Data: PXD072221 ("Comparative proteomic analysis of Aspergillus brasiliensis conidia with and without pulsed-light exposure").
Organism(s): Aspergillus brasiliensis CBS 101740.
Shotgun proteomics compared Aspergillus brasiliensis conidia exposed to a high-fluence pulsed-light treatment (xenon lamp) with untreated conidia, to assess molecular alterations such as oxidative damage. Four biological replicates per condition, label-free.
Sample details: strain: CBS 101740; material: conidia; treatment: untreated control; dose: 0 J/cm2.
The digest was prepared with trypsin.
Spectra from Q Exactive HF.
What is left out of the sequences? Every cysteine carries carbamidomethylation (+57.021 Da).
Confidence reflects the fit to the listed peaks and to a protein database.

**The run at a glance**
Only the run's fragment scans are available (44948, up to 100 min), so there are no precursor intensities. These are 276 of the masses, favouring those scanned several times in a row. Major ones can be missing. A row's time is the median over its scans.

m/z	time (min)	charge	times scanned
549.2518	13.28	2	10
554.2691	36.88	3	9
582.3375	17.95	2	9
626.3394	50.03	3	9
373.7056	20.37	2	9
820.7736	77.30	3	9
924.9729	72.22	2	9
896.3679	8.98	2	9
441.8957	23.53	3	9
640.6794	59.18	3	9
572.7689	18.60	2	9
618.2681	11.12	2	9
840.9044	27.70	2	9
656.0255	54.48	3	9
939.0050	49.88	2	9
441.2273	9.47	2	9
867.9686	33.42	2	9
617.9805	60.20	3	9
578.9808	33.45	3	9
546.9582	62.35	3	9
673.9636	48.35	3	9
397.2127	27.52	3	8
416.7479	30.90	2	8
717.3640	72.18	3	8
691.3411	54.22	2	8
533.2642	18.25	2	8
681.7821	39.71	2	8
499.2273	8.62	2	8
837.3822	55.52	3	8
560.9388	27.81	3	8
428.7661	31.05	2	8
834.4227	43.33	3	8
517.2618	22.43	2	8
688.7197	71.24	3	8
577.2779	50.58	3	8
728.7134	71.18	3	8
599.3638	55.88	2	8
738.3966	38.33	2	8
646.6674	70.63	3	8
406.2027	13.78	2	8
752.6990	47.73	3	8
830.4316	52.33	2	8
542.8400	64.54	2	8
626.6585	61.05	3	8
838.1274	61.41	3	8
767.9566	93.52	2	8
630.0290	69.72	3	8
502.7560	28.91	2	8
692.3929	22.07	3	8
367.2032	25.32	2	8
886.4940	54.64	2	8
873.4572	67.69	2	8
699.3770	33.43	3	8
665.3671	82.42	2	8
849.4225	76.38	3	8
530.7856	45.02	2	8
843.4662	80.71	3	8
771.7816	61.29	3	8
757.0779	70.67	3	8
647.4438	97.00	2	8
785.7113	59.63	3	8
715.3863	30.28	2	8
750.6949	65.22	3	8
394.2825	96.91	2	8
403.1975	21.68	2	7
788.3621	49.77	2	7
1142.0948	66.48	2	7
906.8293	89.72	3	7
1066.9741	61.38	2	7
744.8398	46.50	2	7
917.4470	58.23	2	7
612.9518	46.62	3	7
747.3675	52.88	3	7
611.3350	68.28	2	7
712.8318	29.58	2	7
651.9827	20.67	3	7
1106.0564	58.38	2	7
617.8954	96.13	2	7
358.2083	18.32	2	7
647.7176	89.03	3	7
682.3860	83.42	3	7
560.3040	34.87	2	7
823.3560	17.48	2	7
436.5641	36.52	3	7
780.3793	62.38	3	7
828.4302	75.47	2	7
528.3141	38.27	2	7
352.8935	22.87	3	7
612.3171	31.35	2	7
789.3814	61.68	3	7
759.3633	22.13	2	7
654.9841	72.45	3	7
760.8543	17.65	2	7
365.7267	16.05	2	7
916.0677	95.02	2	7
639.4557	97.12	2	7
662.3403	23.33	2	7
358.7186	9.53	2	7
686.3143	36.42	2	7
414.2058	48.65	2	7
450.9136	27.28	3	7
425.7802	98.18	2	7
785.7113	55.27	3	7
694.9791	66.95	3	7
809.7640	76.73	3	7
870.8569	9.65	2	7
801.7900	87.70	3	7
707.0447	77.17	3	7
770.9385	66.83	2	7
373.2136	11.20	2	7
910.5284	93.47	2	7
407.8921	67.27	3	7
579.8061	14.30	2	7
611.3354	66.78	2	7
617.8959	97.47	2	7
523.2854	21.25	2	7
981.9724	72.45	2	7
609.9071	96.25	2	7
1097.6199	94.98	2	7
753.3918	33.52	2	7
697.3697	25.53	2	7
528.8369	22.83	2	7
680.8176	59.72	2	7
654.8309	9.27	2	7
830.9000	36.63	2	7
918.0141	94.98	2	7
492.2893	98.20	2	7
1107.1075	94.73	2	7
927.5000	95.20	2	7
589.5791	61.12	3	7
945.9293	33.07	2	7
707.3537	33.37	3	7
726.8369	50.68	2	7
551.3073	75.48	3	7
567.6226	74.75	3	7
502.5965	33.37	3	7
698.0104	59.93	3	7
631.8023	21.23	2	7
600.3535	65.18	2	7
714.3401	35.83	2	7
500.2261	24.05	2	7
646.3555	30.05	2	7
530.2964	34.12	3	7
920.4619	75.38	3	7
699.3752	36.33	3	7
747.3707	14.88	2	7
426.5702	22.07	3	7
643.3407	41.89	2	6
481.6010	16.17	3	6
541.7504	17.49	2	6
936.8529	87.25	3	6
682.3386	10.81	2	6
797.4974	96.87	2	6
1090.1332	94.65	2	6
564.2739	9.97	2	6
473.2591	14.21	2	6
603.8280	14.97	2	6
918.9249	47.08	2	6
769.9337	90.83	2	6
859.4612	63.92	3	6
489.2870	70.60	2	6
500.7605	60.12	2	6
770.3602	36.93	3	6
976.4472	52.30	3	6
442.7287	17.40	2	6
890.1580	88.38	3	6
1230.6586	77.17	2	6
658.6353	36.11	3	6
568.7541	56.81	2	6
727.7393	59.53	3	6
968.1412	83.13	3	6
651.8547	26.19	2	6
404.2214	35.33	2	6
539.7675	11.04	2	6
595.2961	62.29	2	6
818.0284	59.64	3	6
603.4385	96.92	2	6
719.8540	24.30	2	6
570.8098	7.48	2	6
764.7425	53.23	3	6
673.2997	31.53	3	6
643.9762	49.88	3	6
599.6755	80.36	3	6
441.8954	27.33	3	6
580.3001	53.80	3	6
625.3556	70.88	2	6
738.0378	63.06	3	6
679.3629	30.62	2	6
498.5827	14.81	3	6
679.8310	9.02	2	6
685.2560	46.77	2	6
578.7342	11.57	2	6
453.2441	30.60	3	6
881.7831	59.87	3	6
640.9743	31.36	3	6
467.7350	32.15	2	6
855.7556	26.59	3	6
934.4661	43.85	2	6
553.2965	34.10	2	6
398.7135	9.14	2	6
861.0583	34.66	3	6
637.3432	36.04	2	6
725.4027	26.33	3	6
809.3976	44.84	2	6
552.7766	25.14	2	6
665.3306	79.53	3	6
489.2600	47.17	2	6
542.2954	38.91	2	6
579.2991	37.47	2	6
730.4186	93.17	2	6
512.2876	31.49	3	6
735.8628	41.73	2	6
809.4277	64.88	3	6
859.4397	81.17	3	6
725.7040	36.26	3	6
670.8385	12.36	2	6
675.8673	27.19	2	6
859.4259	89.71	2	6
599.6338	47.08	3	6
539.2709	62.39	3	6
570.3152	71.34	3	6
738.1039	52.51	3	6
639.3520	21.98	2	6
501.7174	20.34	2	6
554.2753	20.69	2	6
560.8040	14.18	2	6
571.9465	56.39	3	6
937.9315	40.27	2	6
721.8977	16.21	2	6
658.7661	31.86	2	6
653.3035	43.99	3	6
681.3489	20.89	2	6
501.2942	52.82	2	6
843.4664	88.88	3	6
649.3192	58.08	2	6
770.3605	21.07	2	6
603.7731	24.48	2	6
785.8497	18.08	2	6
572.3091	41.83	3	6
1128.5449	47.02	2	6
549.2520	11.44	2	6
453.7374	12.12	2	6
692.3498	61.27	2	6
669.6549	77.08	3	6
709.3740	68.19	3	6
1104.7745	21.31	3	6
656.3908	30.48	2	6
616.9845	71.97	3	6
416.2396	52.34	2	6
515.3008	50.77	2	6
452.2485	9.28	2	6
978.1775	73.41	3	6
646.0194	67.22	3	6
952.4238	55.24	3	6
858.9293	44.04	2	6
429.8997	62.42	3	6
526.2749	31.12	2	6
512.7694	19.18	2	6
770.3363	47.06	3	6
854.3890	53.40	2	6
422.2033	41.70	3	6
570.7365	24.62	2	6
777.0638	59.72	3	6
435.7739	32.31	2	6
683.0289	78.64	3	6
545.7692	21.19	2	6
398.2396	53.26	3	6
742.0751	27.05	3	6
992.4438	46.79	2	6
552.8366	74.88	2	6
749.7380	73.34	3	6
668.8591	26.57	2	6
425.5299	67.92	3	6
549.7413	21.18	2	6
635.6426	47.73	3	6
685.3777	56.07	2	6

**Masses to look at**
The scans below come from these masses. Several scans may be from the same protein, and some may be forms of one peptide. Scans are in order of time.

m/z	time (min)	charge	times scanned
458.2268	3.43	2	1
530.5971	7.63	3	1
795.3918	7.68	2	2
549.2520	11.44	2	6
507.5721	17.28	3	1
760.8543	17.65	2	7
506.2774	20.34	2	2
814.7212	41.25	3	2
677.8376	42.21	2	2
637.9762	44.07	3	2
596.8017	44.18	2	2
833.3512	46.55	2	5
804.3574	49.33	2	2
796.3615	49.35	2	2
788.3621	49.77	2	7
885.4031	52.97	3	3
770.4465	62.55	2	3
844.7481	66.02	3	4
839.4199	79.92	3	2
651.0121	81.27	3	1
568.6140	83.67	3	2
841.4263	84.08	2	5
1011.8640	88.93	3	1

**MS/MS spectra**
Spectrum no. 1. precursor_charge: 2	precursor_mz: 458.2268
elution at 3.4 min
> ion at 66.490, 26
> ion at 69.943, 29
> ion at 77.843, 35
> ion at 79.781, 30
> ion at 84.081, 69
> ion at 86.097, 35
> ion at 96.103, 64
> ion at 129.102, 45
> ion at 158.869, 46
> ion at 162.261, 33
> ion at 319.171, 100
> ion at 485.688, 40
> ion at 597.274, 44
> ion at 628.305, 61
Best match: RMPPDGSR, probability 0.90
From: Nephrocystin 3-like N-terminal domain-containing protein (ASPBRDRAFT_162737, A0A1L9U5M6)
Annotated peaks:
319.171,y(3)+
628.305,y(6)+
597.274,b(5)+

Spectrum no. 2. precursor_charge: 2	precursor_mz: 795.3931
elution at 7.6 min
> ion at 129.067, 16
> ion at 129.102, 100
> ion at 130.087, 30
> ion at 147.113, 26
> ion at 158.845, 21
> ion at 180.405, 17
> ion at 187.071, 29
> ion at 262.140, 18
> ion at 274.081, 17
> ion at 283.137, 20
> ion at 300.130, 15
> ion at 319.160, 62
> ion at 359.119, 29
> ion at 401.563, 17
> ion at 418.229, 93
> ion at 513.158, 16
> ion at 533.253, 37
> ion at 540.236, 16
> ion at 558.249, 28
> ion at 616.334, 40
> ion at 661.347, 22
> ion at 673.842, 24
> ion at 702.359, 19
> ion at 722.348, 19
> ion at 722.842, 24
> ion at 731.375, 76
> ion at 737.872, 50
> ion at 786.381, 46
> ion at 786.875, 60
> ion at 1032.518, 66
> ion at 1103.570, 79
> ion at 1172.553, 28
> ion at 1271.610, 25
Best match: DAGDKAGNVTKDVGDK, probability 0.99
From: Uncharacterized protein (ASPBRDRAFT_191808, A0A1L9UV60)
Annotated peaks:
147.113,y(1)+
262.140,y(2)+
319.160,y(3)+
418.229,y(4)+
533.253,y(5)+
661.347,y(6)+
1032.518,y(10)+
1103.570,y(11)+
616.334,y(12)++
673.842,y(13)++
702.359,y(14)++
737.872,y(15)++
187.071,b(2)+
359.119,b(4)+
558.249,b(6)+
1172.553,b(12)+
1271.610,b(13)+
722.348,b(15)++
129.102,y(1)-H2O+
130.087,y(1)-NH3+
540.236,b(6)-H2O+
786.381,precursor-H2O++
786.875,precursor-NH3++
129.067,int. AG

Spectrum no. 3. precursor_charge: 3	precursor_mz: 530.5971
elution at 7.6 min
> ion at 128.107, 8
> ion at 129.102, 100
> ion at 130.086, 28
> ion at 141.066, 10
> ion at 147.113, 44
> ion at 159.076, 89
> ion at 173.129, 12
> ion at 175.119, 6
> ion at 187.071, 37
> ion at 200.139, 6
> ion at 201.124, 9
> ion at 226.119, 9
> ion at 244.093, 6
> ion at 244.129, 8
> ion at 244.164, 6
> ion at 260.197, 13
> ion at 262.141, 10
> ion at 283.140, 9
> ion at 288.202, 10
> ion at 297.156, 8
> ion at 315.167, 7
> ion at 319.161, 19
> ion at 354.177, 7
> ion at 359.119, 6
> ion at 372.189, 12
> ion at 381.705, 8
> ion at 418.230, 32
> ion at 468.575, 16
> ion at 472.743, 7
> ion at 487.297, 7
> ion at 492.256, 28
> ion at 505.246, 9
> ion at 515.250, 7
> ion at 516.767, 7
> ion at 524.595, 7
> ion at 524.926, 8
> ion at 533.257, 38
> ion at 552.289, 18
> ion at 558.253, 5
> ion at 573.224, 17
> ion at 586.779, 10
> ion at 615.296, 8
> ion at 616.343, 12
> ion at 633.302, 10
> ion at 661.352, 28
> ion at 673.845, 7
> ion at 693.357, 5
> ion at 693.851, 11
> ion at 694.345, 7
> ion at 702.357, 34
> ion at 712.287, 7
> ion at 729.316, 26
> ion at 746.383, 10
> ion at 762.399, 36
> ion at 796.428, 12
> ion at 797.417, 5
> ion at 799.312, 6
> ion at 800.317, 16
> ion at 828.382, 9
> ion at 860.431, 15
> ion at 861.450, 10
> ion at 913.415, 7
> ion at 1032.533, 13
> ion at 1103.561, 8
Same neutral mass as scan 2, in a different charge state and at about the same time. Shared peaks include that scan's y(4)+, y(5)+, y(6)+, y(10)+, y(11)+, y(12)++, y(13)++ and y(14)++.
Best match: DAGDKAGNVTKDVGDK, probability 0.99
From: Uncharacterized protein (ASPBRDRAFT_191808, A0A1L9UV60)
Annotated peaks:
147.113,y(1)+
262.141,y(2)+
319.161,y(3)+
418.230,y(4)+
533.257,y(5)+
661.352,y(6)+
762.399,y(7)+
381.705,y(7)++
1032.533,y(10)+
516.767,y(10)++
1103.561,y(11)+
552.289,y(11)++
616.343,y(12)++
673.845,y(13)++
702.357,y(14)++
468.575,y(14)+++
492.256,y(15)+++
187.071,b(2)+
244.093,b(3)+
359.119,b(4)+
558.253,b(6)+
729.316,b(8)+
828.382,b(9)+
586.779,b(12)++
129.102,y(1)-H2O+
130.086,y(1)-NH3+
244.129,y(2)-H2O+
515.250,y(5)-H2O+
693.357,y(14)-H2O++
693.851,y(14)-NH3++
712.287,b(8)-NH3+
159.076,a(2)+
524.595,precursor-H2O+++
524.926,precursor-NH3+++
173.129,int. VT-CO
200.139,int. KA
201.124,int. VT
315.167,int. DKA
372.189,int. AGDK

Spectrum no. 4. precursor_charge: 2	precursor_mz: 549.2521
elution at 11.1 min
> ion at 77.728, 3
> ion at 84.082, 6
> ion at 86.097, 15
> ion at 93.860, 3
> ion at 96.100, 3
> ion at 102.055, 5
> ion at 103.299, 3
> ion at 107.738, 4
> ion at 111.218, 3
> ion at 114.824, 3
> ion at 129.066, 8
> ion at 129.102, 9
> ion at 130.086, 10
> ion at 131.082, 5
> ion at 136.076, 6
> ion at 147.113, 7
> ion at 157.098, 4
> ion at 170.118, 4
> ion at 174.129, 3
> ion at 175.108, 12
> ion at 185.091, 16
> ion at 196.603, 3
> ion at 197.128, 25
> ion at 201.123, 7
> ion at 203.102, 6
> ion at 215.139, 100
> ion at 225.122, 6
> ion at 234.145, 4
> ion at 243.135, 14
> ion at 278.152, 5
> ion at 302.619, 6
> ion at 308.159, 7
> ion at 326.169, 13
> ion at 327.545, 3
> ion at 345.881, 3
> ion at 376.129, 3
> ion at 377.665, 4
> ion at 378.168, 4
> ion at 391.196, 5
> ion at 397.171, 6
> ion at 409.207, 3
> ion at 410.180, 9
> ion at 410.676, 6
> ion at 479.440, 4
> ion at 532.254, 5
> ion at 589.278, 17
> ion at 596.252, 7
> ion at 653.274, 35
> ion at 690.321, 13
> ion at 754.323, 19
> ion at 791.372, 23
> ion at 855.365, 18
Best match: EITTGGM[Oxidation]NMK, probability 0.95
From: Uncharacterized protein (ASPBRDRAFT_191808, A0A1L9UV60)
Annotated peaks:
147.113,y(1)+
278.152,y(2)+
596.252,y(5)+
653.274,y(6)+
754.323,y(7)+
377.665,y(7)++
855.365,y(8)+
243.135,b(2)+
129.102,y(1)-H2O+
130.086,y(1)-NH3+
532.254,y(5)-CH4SO+
589.278,y(6)-CH4SO+
690.321,y(7)-CH4SO+
791.372,y(8)-CH4SO+
225.122,b(2)-H2O+
326.169,b(3)-H2O+
102.055,a(1)+
215.139,a(2)+
175.108,int. TT-CO
185.091,int. TT-H2O
203.102,int. TT
376.129,int. GGM[Oxidation]N
84.082,immonium K-NH3
86.097,immonium L/I

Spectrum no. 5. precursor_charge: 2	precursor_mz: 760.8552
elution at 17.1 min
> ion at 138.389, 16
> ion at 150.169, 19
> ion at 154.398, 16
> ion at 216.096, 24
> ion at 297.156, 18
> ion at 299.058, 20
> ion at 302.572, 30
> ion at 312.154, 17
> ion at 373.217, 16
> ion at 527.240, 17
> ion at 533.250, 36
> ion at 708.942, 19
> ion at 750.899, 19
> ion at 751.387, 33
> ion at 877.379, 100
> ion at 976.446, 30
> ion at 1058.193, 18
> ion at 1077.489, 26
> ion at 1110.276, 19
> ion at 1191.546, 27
Best match: ETVNTVSQECPTR, probability 0.99
From: Nephrocystin 3-like N-terminal domain-containing protein (ASPBRDRAFT_162737, A0A1L9U5M6)
Annotated peaks:
373.217,y(3)+
533.250,y(4)+
877.379,y(7)+
976.446,y(8)+
1077.489,y(9)+
1191.546,y(10)+
312.154,b(3)-H2O+
527.240,b(5)-H2O+
216.096,int. NT

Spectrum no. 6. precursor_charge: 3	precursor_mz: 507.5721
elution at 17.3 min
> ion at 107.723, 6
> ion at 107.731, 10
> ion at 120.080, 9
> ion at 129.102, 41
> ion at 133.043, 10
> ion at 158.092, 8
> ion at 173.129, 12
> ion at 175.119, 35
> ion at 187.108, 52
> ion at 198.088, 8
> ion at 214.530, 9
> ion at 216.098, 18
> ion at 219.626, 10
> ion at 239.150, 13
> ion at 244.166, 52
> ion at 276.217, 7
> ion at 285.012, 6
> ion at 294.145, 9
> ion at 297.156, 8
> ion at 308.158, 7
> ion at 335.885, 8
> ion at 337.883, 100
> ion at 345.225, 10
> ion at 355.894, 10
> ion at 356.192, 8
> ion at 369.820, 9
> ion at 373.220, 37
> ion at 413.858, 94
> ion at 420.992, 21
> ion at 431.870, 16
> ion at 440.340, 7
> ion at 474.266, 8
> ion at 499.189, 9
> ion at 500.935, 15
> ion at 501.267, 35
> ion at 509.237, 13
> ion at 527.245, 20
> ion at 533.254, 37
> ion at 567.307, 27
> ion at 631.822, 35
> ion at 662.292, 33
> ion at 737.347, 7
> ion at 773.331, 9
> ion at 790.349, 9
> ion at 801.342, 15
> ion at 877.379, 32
The same neutral mass as scan 5, in a different charge state and at about the same time. Recurring here: scan 5's y(3)+, y(4)+ and y(7)+.
Best match: ETVNTVSQECPTR, probability 0.99
From: Nephrocystin 3-like N-terminal domain-containing protein (ASPBRDRAFT_162737, A0A1L9U5M6)
Annotated peaks:
175.119,y(1)+
373.220,y(3)+
533.254,y(4)+
662.292,y(5)+
790.349,y(6)+
877.379,y(7)+
158.092,y(1)-NH3+
356.192,y(3)-NH3+
773.331,y(6)-NH3+
527.245,b(5)-H2O+
133.043,immonium C(cam)

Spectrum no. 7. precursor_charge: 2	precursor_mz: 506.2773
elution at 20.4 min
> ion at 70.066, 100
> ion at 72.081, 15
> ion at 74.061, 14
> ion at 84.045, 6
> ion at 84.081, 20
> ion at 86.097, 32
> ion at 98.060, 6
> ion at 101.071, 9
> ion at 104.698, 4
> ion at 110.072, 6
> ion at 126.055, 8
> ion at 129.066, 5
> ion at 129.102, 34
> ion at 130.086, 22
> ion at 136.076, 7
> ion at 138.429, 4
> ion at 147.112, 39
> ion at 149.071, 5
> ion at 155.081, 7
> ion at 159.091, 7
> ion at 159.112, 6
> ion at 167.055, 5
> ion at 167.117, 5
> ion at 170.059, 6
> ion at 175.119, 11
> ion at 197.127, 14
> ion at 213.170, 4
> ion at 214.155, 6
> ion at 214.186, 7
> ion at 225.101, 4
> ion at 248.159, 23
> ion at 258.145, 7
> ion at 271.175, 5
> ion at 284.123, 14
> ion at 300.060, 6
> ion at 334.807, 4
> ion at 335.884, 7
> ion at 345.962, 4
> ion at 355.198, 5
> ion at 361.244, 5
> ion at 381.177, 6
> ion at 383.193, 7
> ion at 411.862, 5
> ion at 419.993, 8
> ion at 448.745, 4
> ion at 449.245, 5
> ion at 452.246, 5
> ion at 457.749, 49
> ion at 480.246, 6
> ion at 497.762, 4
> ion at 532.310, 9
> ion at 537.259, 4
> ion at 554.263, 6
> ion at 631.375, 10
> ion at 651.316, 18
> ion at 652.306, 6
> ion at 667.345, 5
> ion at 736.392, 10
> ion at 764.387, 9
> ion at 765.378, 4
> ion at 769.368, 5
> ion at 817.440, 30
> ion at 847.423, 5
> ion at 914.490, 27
Best match: PPGEVGNLTK, probability 0.99
From: Uncharacterized protein (ASPBRDRAFT_191808, A0A1L9UV60)
Annotated peaks:
147.112,y(1)+
248.159,y(2)+
361.244,y(3)+
532.310,y(5)+
631.375,y(6)+
817.440,y(8)+
914.490,y(9)+
457.749,y(9)++
381.177,b(4)+
480.246,b(5)+
537.259,b(6)+
651.316,b(7)+
764.387,b(8)+
129.102,y(1)-H2O+
130.086,y(1)-NH3+
258.145,y(5)-NH3++
448.745,y(9)-H2O++
847.423,b(9)-H2O+
167.117,a(2)+
452.246,a(5)+
736.392,a(8)+
497.762,precursor-NH3++
155.081,int. PG
284.123,int. PGE
383.193,int. PGEV
70.066,immonium P
72.081,immonium V
74.061,immonium T
84.045,immonium E-H2O
84.081,immonium K-NH3
86.097,immonium L/I
449.245,y(9)-H2O++ isotope

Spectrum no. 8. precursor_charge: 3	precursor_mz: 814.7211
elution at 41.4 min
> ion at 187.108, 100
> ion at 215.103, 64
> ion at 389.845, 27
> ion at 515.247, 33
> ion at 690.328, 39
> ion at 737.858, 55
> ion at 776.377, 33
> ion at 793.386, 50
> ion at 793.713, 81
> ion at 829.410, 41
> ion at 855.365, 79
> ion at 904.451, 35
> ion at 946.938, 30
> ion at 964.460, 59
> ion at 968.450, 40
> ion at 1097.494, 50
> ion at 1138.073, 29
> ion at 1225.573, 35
Best match: DVGDKAGSVTDTAKEITTGGMNM[Oxidation]K, probability 0.45; DVGDKAGSVTDTAKEITTGGM[Oxidation]NMK, probability 0.45
The peaks do not settle the modification site.
From: Uncharacterized protein (ASPBRDRAFT_191808, A0A1L9UV60)
Annotated peaks for the leading candidate:
855.365,y(8)+
968.450,y(9)+
1097.494,y(10)+
1225.573,y(11)+
964.460,y(19)++
776.377,y(23)+++
215.103,b(2)+
515.247,b(5)+
829.410,b(9)+
737.858,b(15)++
904.451,y(9)-CH4SO+
690.328,y(13)-H2O++
187.108,a(2)+
793.386,precursor-CH4SO+++
793.713,precursor-CH4SO+++ isotope

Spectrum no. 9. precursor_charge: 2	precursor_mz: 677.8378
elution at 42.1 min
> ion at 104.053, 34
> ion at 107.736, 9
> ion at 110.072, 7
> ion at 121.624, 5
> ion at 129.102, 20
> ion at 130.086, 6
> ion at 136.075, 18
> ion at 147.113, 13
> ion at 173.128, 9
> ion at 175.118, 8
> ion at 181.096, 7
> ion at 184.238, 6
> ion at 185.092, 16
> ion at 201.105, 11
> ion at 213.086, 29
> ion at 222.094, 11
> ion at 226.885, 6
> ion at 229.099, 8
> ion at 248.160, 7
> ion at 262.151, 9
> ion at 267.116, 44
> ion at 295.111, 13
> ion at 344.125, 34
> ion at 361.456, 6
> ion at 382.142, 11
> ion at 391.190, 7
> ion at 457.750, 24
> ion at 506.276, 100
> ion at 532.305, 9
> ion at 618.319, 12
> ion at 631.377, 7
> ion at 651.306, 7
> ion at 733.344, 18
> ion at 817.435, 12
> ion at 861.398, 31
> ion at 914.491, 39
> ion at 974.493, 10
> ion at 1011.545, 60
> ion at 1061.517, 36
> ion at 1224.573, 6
Relative to scan 7, the neutral mass is about 343.12 Da heavier. The peaks in common include that scan's y(1)+, y(2)+, y(5)+, y(6)+, y(8)+, y(9)+ and y(9)++.
Best match: MPDPPGEVGNLTK, probability 0.99
From: Uncharacterized protein (ASPBRDRAFT_191808, A0A1L9UV60)
Annotated peaks:
147.113,y(1)+
248.160,y(2)+
532.305,y(5)+
631.377,y(6)+
817.435,y(8)+
914.491,y(9)+
457.750,y(9)++
1011.545,y(10)+
506.276,y(10)++
229.099,b(2)+
344.125,b(3)+
129.102,y(1)-H2O+
130.086,y(1)-NH3+
201.105,a(2)+
185.092,int. PD-CO
213.086,int. PD
104.053,immonium M
Probably mixed in: MYSLQDNIESR (2+, m/z 678.31): y(1)+ 175.118, y(2)+ 262.151, b(2)+ 295.111, b(3)+ 382.142, y(3)+ 391.190, y(5)+ 618.319, y(6)+ 733.344, y(7)+ 861.398, y(8)+ 974.493, y(9)+ 1061.517

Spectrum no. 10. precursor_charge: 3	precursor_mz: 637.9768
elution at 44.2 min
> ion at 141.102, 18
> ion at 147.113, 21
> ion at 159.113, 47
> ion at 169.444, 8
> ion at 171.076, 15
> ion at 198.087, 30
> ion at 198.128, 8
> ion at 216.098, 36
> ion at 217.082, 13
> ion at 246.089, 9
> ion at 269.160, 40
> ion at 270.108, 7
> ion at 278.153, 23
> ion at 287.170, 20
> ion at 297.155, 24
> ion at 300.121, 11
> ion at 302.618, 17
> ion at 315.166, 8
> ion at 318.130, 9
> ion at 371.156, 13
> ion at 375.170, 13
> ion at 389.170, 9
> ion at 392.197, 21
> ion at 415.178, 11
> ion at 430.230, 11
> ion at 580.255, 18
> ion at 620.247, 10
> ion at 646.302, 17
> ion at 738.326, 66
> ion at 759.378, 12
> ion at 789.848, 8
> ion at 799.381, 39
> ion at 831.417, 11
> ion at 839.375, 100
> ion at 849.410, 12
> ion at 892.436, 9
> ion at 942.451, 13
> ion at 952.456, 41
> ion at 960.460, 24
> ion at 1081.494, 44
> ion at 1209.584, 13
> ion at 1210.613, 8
Best match: AGSVTDTAKEITTGGMNMK, probability 0.99
From: Uncharacterized protein (ASPBRDRAFT_191808, A0A1L9UV60)
Annotated peaks:
147.113,y(1)+
278.153,y(2)+
392.197,y(3)+
580.255,y(5)+
738.326,y(7)+
839.375,y(8)+
952.456,y(9)+
1081.494,y(10)+
1209.584,y(11)+
799.381,y(15)++
892.436,y(17)++
216.098,b(3)+
315.166,b(4)+
831.417,b(9)+
960.460,b(10)+
375.170,y(3)-NH3+
620.247,y(6)-NH3+
198.087,b(3)-H2O+
297.155,b(4)-H2O+
942.451,b(10)-H2O+
287.170,a(4)+
217.082,int. TD
246.089,int. MN
300.121,int. TDT-H2O
318.130,int. TDT
430.230,int. TAKE

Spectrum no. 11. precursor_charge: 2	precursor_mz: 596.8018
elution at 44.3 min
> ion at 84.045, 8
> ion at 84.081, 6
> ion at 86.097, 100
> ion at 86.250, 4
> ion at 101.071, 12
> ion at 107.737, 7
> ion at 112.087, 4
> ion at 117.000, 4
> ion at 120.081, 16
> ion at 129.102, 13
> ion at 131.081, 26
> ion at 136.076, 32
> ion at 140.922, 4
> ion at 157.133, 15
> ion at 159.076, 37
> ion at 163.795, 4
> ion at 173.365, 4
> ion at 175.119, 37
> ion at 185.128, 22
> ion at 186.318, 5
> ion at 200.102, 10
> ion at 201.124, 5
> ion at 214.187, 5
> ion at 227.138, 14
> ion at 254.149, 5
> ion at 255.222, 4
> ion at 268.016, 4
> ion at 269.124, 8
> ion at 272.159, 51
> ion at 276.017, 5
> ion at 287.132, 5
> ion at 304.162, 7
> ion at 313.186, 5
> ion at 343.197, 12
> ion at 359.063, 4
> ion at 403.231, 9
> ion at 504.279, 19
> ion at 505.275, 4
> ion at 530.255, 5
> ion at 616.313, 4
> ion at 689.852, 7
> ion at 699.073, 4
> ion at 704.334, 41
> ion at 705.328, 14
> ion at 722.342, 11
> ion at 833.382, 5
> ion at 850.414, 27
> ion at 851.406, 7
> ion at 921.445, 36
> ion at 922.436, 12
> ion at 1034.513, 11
Best match: SALAQW[Dioxidation]TVER, probability 0.90
From: Nephrocystin 3-like N-terminal domain-containing protein (ASPBRDRAFT_162737, A0A1L9U5M6)
Annotated peaks:
175.119,y(1)+
304.162,y(2)+
403.231,y(3)+
504.279,y(4)+
722.342,y(5)+
850.414,y(6)+
921.445,y(7)+
1034.513,y(8)+
159.076,b(2)+
272.159,b(3)+
343.197,b(4)+
287.132,y(2)-NH3+
704.334,y(5)-H2O+
705.328,y(5)-NH3+
833.382,y(6)-NH3+
254.149,b(3)-H2O+
131.081,a(2)+
157.133,int. AL-CO
185.128,int. AL
200.102,int. AQ
201.124,int. TV
313.186,int. LAQ
84.045,immonium E-H2O
86.097,immonium L/I
101.071,immonium Q
112.087,immonium R-NH3

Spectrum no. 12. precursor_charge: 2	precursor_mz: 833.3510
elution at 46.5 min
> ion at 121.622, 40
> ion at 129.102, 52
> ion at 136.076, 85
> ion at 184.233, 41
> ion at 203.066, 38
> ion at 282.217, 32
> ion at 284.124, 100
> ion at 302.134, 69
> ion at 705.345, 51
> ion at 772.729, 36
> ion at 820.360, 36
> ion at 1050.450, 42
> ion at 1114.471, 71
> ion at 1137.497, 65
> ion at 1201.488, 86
Best match: DSVYSFM[Oxidation]DGAEEATK, probability 0.90
From: Nephrocystin 3-like N-terminal domain-containing protein (ASPBRDRAFT_162737, A0A1L9U5M6)
Annotated peaks:
705.345,y(7)+
820.360,y(8)+
1114.471,y(10)+
1201.488,y(11)+
203.066,b(2)+
302.134,b(3)+
129.102,y(1)-H2O+
1137.497,y(11)-CH4SO+
284.124,b(3)-H2O+
136.076,immonium Y

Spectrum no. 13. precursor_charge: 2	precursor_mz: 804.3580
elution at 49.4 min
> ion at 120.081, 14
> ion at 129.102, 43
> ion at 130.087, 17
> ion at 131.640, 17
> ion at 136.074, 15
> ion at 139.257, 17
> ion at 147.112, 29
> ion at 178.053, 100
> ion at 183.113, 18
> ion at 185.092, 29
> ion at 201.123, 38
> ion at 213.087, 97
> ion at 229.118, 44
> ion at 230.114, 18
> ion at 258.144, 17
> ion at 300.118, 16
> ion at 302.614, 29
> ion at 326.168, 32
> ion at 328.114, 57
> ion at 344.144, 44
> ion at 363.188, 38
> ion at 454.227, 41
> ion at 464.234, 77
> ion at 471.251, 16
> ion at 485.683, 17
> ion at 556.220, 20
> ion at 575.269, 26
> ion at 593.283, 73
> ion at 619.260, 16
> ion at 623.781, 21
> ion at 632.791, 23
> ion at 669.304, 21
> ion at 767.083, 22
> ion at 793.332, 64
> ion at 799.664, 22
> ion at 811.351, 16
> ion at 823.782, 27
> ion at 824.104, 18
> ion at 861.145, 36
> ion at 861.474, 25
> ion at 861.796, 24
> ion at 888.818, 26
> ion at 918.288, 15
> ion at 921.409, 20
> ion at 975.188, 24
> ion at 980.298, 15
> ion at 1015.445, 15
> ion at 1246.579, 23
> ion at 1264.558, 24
Best match: IDDPDLQW[Dioxidation]ETSEK, probability 0.90
From: Uncharacterized protein (ASPBRDRAFT_191808, A0A1L9UV60)
Annotated peaks:
147.112,y(1)+
363.188,y(3)+
464.234,y(4)+
593.283,y(5)+
811.351,y(6)+
1264.558,y(10)+
632.791,y(10)++
229.118,b(2)+
344.144,b(3)+
556.220,b(5)+
669.304,b(6)+
1015.445,b(8)+
129.102,y(1)-H2O+
130.087,y(1)-NH3+
258.144,y(2)-H2O+
575.269,y(5)-H2O+
793.332,y(6)-H2O+
921.409,y(7)-H2O+
1246.579,y(10)-H2O+
623.781,y(10)-H2O++
201.123,a(2)+
185.092,int. DP-CO
213.087,int. DP
326.168,int. PDL
328.114,int. DDP
454.227,int. PDLQ

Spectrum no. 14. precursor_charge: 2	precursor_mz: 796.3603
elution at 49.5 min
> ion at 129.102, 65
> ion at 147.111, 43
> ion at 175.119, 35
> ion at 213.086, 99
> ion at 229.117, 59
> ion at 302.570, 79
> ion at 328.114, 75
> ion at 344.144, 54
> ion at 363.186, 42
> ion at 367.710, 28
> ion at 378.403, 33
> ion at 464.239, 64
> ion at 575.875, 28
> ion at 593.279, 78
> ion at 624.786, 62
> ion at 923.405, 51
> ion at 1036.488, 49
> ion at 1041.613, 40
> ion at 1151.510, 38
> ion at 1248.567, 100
Compared with scan 13, this peptide measures about 16.00 Da lighter. Shared peaks include scan 13's b(2)+, b(3)+, y(1)+, y(3)+ and y(5)+. Shifted by that mass, divided by the ion's charge: scan 13's y(10)+ to 1248.567, y(10)++ to 624.786.
Best match: IDDPDLQW[Oxidation]ETSEK, probability 0.75
From: Uncharacterized protein (ASPBRDRAFT_191808, A0A1L9UV60), if the peptide is right
Annotated peaks:
147.111,y(1)+
363.186,y(3)+
593.279,y(5)+
923.405,y(7)+
1036.488,y(8)+
1151.510,y(9)+
1248.567,y(10)+
624.786,y(10)++
229.117,b(2)+
344.144,b(3)+
129.102,y(1)-H2O+
213.086,int. DP
328.114,int. DDP

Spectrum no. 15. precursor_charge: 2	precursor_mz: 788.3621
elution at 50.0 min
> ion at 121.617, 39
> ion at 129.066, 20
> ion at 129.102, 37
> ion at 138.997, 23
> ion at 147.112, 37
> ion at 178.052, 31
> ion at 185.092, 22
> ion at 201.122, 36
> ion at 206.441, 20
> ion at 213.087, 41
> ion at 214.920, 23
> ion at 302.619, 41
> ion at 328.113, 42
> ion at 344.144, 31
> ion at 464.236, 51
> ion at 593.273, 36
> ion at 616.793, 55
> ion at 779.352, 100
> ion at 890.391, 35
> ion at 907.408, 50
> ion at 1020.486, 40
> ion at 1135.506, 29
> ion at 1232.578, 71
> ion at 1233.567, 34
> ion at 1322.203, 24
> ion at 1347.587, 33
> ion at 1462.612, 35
Compared with scan 13, this peptide measures about 31.99 Da lighter. Recurring here: scan 13's b(3)+, y(1)+, y(4)+ and y(5)+. Shifted by that mass, divided by the ion's charge: scan 13's y(6)+ to 779.352, y(10)+ to 1232.578, y(10)++ to 616.793.
Best match: IDDPDLQWETSEK, probability 0.99
From: Uncharacterized protein (ASPBRDRAFT_191808, A0A1L9UV60)
Annotated peaks:
147.112,y(1)+
464.236,y(4)+
593.273,y(5)+
779.352,y(6)+
907.408,y(7)+
1020.486,y(8)+
1135.506,y(9)+
1232.578,y(10)+
616.793,y(10)++
1347.587,y(11)+
1462.612,y(12)+
344.144,b(3)+
129.102,y(1)-H2O+
890.391,y(7)-NH3+
201.122,a(2)+
185.092,int. DP-CO
213.087,int. DP
328.113,int. DDP

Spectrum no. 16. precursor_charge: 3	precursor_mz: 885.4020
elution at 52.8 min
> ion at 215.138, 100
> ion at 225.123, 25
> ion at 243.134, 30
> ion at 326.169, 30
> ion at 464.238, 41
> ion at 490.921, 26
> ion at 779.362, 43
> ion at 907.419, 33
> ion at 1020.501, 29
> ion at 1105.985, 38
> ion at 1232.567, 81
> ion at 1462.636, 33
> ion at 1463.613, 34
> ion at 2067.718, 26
Best match: EITTGGM[Oxidation]NMKIDDPDLQWETSEK, probability 0.45; EITTGGMNM[Oxidation]KIDDPDLQWETSEK, probability 0.45
The peaks do not settle the modification site.
From: Uncharacterized protein (ASPBRDRAFT_191808, A0A1L9UV60)
Annotated peaks for the leading candidate:
464.238,y(4)+
779.362,y(6)+
907.419,y(7)+
1020.501,y(8)+
1232.567,y(10)+
1462.636,y(12)+
243.134,b(2)+
225.123,b(2)-H2O+
326.169,b(3)-H2O+
215.138,a(2)+

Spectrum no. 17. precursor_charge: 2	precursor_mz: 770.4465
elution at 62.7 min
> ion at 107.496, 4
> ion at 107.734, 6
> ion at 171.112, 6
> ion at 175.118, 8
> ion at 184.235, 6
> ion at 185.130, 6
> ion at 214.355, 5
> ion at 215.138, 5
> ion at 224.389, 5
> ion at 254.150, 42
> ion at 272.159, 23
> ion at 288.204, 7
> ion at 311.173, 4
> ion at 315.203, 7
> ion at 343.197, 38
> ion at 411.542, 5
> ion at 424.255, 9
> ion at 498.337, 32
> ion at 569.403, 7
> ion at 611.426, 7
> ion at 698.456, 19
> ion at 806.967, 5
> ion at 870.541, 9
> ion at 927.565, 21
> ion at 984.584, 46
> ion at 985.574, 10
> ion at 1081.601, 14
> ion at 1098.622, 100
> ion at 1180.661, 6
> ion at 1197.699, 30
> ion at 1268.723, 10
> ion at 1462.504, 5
Best match: GTLAVNGGTASLPILR, probability 0.99
From: Nephrocystin 3-like N-terminal domain-containing protein (ASPBRDRAFT_162737, A0A1L9U5M6)
Annotated peaks:
175.118,y(1)+
288.204,y(2)+
498.337,y(4)+
611.426,y(5)+
698.456,y(6)+
870.541,y(8)+
927.565,y(9)+
984.584,y(10)+
1098.622,y(11)+
1197.699,y(12)+
1268.723,y(13)+
272.159,b(3)+
343.197,b(4)+
1081.601,y(11)-NH3+
1180.661,y(12)-NH3+
254.150,b(3)-H2O+
424.255,b(5)-H2O+
315.203,a(4)+
171.112,int. AV
185.130,int. LA
215.138,int. TL

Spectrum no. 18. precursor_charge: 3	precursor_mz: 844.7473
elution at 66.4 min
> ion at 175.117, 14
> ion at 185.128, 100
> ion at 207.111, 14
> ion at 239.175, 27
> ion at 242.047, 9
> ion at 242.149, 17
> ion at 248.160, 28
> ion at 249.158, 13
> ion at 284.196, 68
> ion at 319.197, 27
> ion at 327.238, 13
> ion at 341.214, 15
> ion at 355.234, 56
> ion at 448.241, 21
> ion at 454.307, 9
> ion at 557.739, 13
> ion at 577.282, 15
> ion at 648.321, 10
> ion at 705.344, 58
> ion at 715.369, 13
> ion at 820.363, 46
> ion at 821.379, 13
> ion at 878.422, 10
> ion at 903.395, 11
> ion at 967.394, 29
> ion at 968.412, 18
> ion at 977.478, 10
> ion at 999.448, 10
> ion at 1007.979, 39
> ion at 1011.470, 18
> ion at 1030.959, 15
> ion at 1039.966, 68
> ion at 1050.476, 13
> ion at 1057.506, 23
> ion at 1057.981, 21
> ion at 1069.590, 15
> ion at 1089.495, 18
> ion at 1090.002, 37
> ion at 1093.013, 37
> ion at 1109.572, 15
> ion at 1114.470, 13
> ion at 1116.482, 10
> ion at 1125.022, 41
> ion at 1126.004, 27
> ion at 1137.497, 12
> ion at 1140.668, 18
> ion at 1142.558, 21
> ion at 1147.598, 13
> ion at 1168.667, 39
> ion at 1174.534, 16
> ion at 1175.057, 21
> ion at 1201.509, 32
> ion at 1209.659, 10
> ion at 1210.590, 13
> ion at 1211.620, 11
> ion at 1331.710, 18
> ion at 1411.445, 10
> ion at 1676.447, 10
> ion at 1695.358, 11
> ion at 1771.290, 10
Compared with scan 12, the neutral mass is about 866.53 Da heavier. Shared peaks include that scan's y(7)+, y(8)+, y(10)+ and y(11)+. Shifted by that mass: scan 12's b(2)+ to 1069.590 (b(11)+ here), b(3)+ to 1168.667 (b(12)+ here).
Best match: LAVAVGSLRDSVYSFM[Oxidation]DGAEEATK, probability 0.99
From: Nephrocystin 3-like N-terminal domain-containing protein (ASPBRDRAFT_162737, A0A1L9U5M6)
Annotated peaks:
248.160,y(2)+
319.197,y(3)+
448.241,y(4)+
577.282,y(5)+
648.321,y(6)+
705.344,y(7)+
820.363,y(8)+
967.394,y(9)+
1114.470,y(10)+
557.739,y(10)++
1201.509,y(11)+
1011.470,y(18)++
1039.966,y(19)++
1089.495,y(20)++
1125.022,y(21)++
185.128,b(2)+
284.196,b(3)+
355.234,b(4)+
454.307,b(5)+
1069.590,b(11)+
1168.667,b(12)+
1331.710,b(13)+
1050.476,y(10)-CH4SO+
1137.497,y(11)-CH4SO+
1030.959,y(19)-H2O++
1057.506,y(20)-CH4SO++
327.238,a(4)+
1140.668,a(12)+
242.149,int. AVA
1090.002,y(20)++ isotope

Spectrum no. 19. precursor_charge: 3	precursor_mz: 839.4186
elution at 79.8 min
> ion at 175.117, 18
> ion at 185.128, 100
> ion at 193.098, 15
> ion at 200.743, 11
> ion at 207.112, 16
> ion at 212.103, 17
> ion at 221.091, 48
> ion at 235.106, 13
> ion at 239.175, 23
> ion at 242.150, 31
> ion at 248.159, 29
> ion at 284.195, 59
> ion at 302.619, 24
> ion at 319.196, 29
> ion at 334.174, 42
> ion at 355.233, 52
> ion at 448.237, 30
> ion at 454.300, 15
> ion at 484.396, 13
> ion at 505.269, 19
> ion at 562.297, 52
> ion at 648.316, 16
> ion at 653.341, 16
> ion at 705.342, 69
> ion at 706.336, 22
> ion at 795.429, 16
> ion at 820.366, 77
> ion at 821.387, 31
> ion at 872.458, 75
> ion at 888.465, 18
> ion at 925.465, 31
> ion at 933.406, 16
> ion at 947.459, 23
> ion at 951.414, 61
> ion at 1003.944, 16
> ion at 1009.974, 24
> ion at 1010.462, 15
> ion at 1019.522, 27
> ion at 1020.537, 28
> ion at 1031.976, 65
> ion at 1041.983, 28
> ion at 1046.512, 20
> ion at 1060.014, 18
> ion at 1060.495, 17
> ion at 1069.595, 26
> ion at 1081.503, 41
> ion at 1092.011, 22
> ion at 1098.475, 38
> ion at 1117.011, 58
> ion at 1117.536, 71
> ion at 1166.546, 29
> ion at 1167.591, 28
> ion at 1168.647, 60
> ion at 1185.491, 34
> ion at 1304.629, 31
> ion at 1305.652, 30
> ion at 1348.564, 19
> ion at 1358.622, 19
Compared with scan 18, this peptide measures about 15.99 Da lighter. Recurring here: scan 18's b(11)+, b(12)+, y(2)+, y(3)+, y(4)+, y(6)+, y(7)+ and y(8)+. Shifted by that mass, divided by the ion's charge: that scan's y(9)+ to 951.414, y(10)+ to 1098.475, y(19)++ to 1031.976, y(20)++ to 1081.503, y(21)++ to 1117.011.
Best match: LAVAVGSLRDSVYSFMDGAEEATK, probability 0.99
From: Nephrocystin 3-like N-terminal domain-containing protein (ASPBRDRAFT_162737, A0A1L9U5M6)
Annotated peaks:
248.159,y(2)+
319.196,y(3)+
448.237,y(4)+
648.316,y(6)+
705.342,y(7)+
820.366,y(8)+
951.414,y(9)+
1098.475,y(10)+
1185.491,y(11)+
1348.564,y(12)+
1031.976,y(19)++
1081.503,y(20)++
1117.011,y(21)++
1166.546,y(22)++
185.128,b(2)+
284.195,b(3)+
355.233,b(4)+
454.300,b(5)+
1069.595,b(11)+
1168.647,b(12)+
933.406,y(9)-H2O+
207.112,int. SF-CO
235.106,int. SF
242.150,int. AVA

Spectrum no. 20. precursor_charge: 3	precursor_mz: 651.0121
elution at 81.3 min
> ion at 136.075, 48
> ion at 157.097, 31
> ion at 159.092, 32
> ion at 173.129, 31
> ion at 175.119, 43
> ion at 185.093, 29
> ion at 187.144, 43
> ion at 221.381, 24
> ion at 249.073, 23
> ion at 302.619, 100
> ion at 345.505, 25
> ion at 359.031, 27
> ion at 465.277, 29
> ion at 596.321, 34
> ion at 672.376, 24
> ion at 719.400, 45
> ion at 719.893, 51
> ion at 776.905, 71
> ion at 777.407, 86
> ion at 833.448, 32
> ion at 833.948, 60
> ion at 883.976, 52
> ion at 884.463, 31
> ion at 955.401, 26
Best match: SPTLDVFFDTIAAERLR, probability 0.90
From: Nephrocystin 3-like N-terminal domain-containing protein (ASPBRDRAFT_162737, A0A1L9U5M6)
Annotated peaks:
175.119,y(1)+
465.277,y(8)++
596.321,y(10)++
719.400,y(12)++
776.905,y(13)++
833.448,y(14)++
883.976,y(15)++
185.093,b(2)+
157.097,a(2)+
777.407,y(13)++ isotope
833.948,y(14)++ isotope

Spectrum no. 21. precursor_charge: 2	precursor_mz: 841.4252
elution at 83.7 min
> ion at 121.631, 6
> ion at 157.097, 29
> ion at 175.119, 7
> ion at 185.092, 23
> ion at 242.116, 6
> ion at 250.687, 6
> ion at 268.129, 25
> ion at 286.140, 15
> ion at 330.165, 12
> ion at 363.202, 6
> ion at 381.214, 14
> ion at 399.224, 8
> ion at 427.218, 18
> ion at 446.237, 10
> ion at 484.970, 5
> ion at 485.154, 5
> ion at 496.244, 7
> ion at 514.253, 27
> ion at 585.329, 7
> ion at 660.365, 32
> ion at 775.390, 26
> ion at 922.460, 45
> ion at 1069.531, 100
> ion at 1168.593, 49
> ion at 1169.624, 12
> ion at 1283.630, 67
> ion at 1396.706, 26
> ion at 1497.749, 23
Best match: SPTLDVFFDTIAAER, probability 0.99
From: Nephrocystin 3-like N-terminal domain-containing protein (ASPBRDRAFT_162737, A0A1L9U5M6)
Annotated peaks:
175.119,y(1)+
446.237,y(4)+
660.365,y(6)+
775.390,y(7)+
922.460,y(8)+
1069.531,y(9)+
1168.593,y(10)+
1283.630,y(11)+
1396.706,y(12)+
1497.749,y(13)+
185.092,b(2)+
286.140,b(3)+
399.224,b(4)+
514.253,b(5)+
268.129,b(3)-H2O+
381.214,b(4)-H2O+
496.244,b(5)-H2O+
157.097,a(2)+
330.165,int. TLD
427.218,int. PTLD

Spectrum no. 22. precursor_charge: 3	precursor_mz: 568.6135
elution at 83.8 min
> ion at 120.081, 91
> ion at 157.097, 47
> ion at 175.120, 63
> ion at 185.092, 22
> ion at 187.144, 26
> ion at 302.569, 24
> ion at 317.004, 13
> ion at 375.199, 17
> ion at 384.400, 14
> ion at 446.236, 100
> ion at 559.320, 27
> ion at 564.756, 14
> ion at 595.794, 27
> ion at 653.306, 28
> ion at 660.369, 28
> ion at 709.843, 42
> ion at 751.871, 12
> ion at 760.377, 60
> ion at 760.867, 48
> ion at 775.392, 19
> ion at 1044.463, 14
Compared with scan 21, the neutral mass is about 21.98 Da heavier. Shared peaks include scan 21's b(2)+, y(1)+, y(4)+ and y(6)+.
Best match: SPTLDVFFDTIAAER with a sodium ion in place of a proton (+21.982 Da) (unlocalised), probability 0.90
From: Nephrocystin 3-like N-terminal domain-containing protein (ASPBRDRAFT_162737, A0A1L9U5M6)
Annotated peaks:
175.120,y(1)+
375.199,y(3)+
446.236,y(4)+
559.320,y(5)+
660.369,y(6)+
595.794,y(10)++
653.306,y(11)++
709.843,y(12)++
185.092,b(2)+
760.377,b(7)+
1044.463,b(9)+
751.871,y(13)-NH3++
157.097,a(2)+
120.081,immonium F

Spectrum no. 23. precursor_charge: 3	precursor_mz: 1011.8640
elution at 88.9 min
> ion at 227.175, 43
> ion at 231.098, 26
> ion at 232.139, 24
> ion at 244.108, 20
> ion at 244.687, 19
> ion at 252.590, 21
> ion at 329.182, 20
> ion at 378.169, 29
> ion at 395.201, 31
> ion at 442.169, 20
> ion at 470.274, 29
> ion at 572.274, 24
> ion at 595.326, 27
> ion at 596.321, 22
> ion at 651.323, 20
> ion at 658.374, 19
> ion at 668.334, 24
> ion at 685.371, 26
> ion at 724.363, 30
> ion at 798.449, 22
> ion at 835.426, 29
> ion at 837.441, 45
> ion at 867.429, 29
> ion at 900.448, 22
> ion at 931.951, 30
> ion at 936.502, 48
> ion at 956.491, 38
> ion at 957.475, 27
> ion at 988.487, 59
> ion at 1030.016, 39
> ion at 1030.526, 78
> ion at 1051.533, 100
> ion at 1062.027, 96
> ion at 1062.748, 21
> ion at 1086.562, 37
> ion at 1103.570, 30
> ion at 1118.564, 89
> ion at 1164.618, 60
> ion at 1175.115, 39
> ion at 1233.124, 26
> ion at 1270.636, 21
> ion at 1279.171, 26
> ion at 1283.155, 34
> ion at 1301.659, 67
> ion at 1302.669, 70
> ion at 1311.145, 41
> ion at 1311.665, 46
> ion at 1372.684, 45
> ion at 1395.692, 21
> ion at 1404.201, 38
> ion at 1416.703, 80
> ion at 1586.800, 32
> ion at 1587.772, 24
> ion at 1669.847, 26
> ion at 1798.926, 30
Best match: LIWGTNLLFLEM[Oxidation]GIDHIDVLESLYGR, probability 0.99
From: Nephrocystin 3-like N-terminal domain-containing protein (ASPBRDRAFT_162737, A0A1L9U5M6)
Annotated peaks:
232.139,y(2)+
395.201,y(3)+
595.326,y(5)+
724.363,y(6)+
837.441,y(7)+
936.502,y(8)+
1051.533,y(9)+
1164.618,y(10)+
1416.703,y(12)+
1586.800,y(14)+
867.429,y(15)++
931.951,y(16)++
988.487,y(17)++
1062.027,y(18)++
1118.564,y(19)++
1175.115,y(20)++
1311.145,y(23)++
1404.201,y(24)++
227.175,b(2)+
470.274,b(4)+
685.371,b(6)+
798.449,b(7)+
1669.847,y(15)-CH4SO+
835.426,y(15)-CH4SO++
956.491,y(17)-CH4SO++
1030.016,y(18)-CH4SO++
1086.562,y(19)-CH4SO++
1279.171,y(23)-CH4SO++
1302.669,y(23)-NH3++
1395.692,y(24)-NH3++
668.334,b(6)-NH3+
1311.665,b(23)-NH3++
244.108,int. WG
329.182,int. TNL
1030.526,y(18)-CH4SO++ isotope

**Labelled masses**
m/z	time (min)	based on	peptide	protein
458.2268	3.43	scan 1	RMPPDGSR	Nephrocystin 3-like N-terminal domain-containing protein (A0A1L9U5M6)
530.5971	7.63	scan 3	DAGDKAGNVTKDVGDK	Uncharacterized protein (A0A1L9UV60)
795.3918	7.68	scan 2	DAGDKAGNVTKDVGDK	Uncharacterized protein (A0A1L9UV60)
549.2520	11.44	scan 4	EITTGGM[Oxidation]NMK	Uncharacterized protein (A0A1L9UV60)
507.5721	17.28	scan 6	ETVNTVSQECPTR	Nephrocystin 3-like N-terminal domain-containing protein (A0A1L9U5M6)
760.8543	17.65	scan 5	ETVNTVSQECPTR	Nephrocystin 3-like N-terminal domain-containing protein (A0A1L9U5M6)
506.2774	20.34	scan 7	PPGEVGNLTK	Uncharacterized protein (A0A1L9UV60)
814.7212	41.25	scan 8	DVGDKAGSVTDTAKEITTGGMNM[Oxidation]K (site uncertain)	Uncharacterized protein (A0A1L9UV60)
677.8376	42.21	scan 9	MPDPPGEVGNLTK	Uncharacterized protein (A0A1L9UV60)
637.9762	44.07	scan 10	AGSVTDTAKEITTGGMNMK	Uncharacterized protein (A0A1L9UV60)
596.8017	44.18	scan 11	SALAQW[Dioxidation]TVER	Nephrocystin 3-like N-terminal domain-containing protein (A0A1L9U5M6)
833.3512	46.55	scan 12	DSVYSFM[Oxidation]DGAEEATK	Nephrocystin 3-like N-terminal domain-containing protein (A0A1L9U5M6)
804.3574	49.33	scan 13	IDDPDLQW[Dioxidation]ETSEK	Uncharacterized protein (A0A1L9UV60)
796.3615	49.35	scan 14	IDDPDLQW[Oxidation]ETSEK (uncertain)	Uncharacterized protein (A0A1L9UV60), if the peptide is right
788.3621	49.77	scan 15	IDDPDLQWETSEK	Uncharacterized protein (A0A1L9UV60)
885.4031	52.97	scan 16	EITTGGM[Oxidation]NMKIDDPDLQWETSEK (site uncertain)	Uncharacterized protein (A0A1L9UV60)
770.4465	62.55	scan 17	GTLAVNGGTASLPILR	Nephrocystin 3-like N-terminal domain-containing protein (A0A1L9U5M6)
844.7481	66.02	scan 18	LAVAVGSLRDSVYSFM[Oxidation]DGAEEATK	Nephrocystin 3-like N-terminal domain-containing protein (A0A1L9U5M6)
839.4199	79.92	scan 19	LAVAVGSLRDSVYSFMDGAEEATK	Nephrocystin 3-like N-terminal domain-containing protein (A0A1L9U5M6)
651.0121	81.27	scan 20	SPTLDVFFDTIAAERLR	Nephrocystin 3-like N-terminal domain-containing protein (A0A1L9U5M6)
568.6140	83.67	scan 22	SPTLDVFFDTIAAER, carrying a sodium ion in place of a proton (+21.982 Da) at an undetermined site	Nephrocystin 3-like N-terminal domain-containing protein (A0A1L9U5M6)
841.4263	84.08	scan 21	SPTLDVFFDTIAAER	Nephrocystin 3-like N-terminal domain-containing protein (A0A1L9U5M6)
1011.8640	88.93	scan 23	LIWGTNLLFLEM[Oxidation]GIDHIDVLESLYGR	Nephrocystin 3-like N-terminal domain-containing protein (A0A1L9U5M6)

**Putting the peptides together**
- Scans 1, 5, 6, 11, 12, 17, 18, 19, 20, 21, 22 and 23: 9 peptides of Nephrocystin 3-like N-terminal domain-containing protein (ASPBRDRAFT_162737, A0A1L9U5M6). These scans cover residues 8-36, 48-72, 83-132 and 289-298 of its 2001 residues.
- Scans 2, 3, 4, 7, 8, 9, 10, 13, 15 and 16: 8 peptides of Uncharacterized protein (ASPBRDRAFT_191808, A0A1L9UV60). These scans cover residues 99-159 of its 192 residues. Scan 14 may belong here too.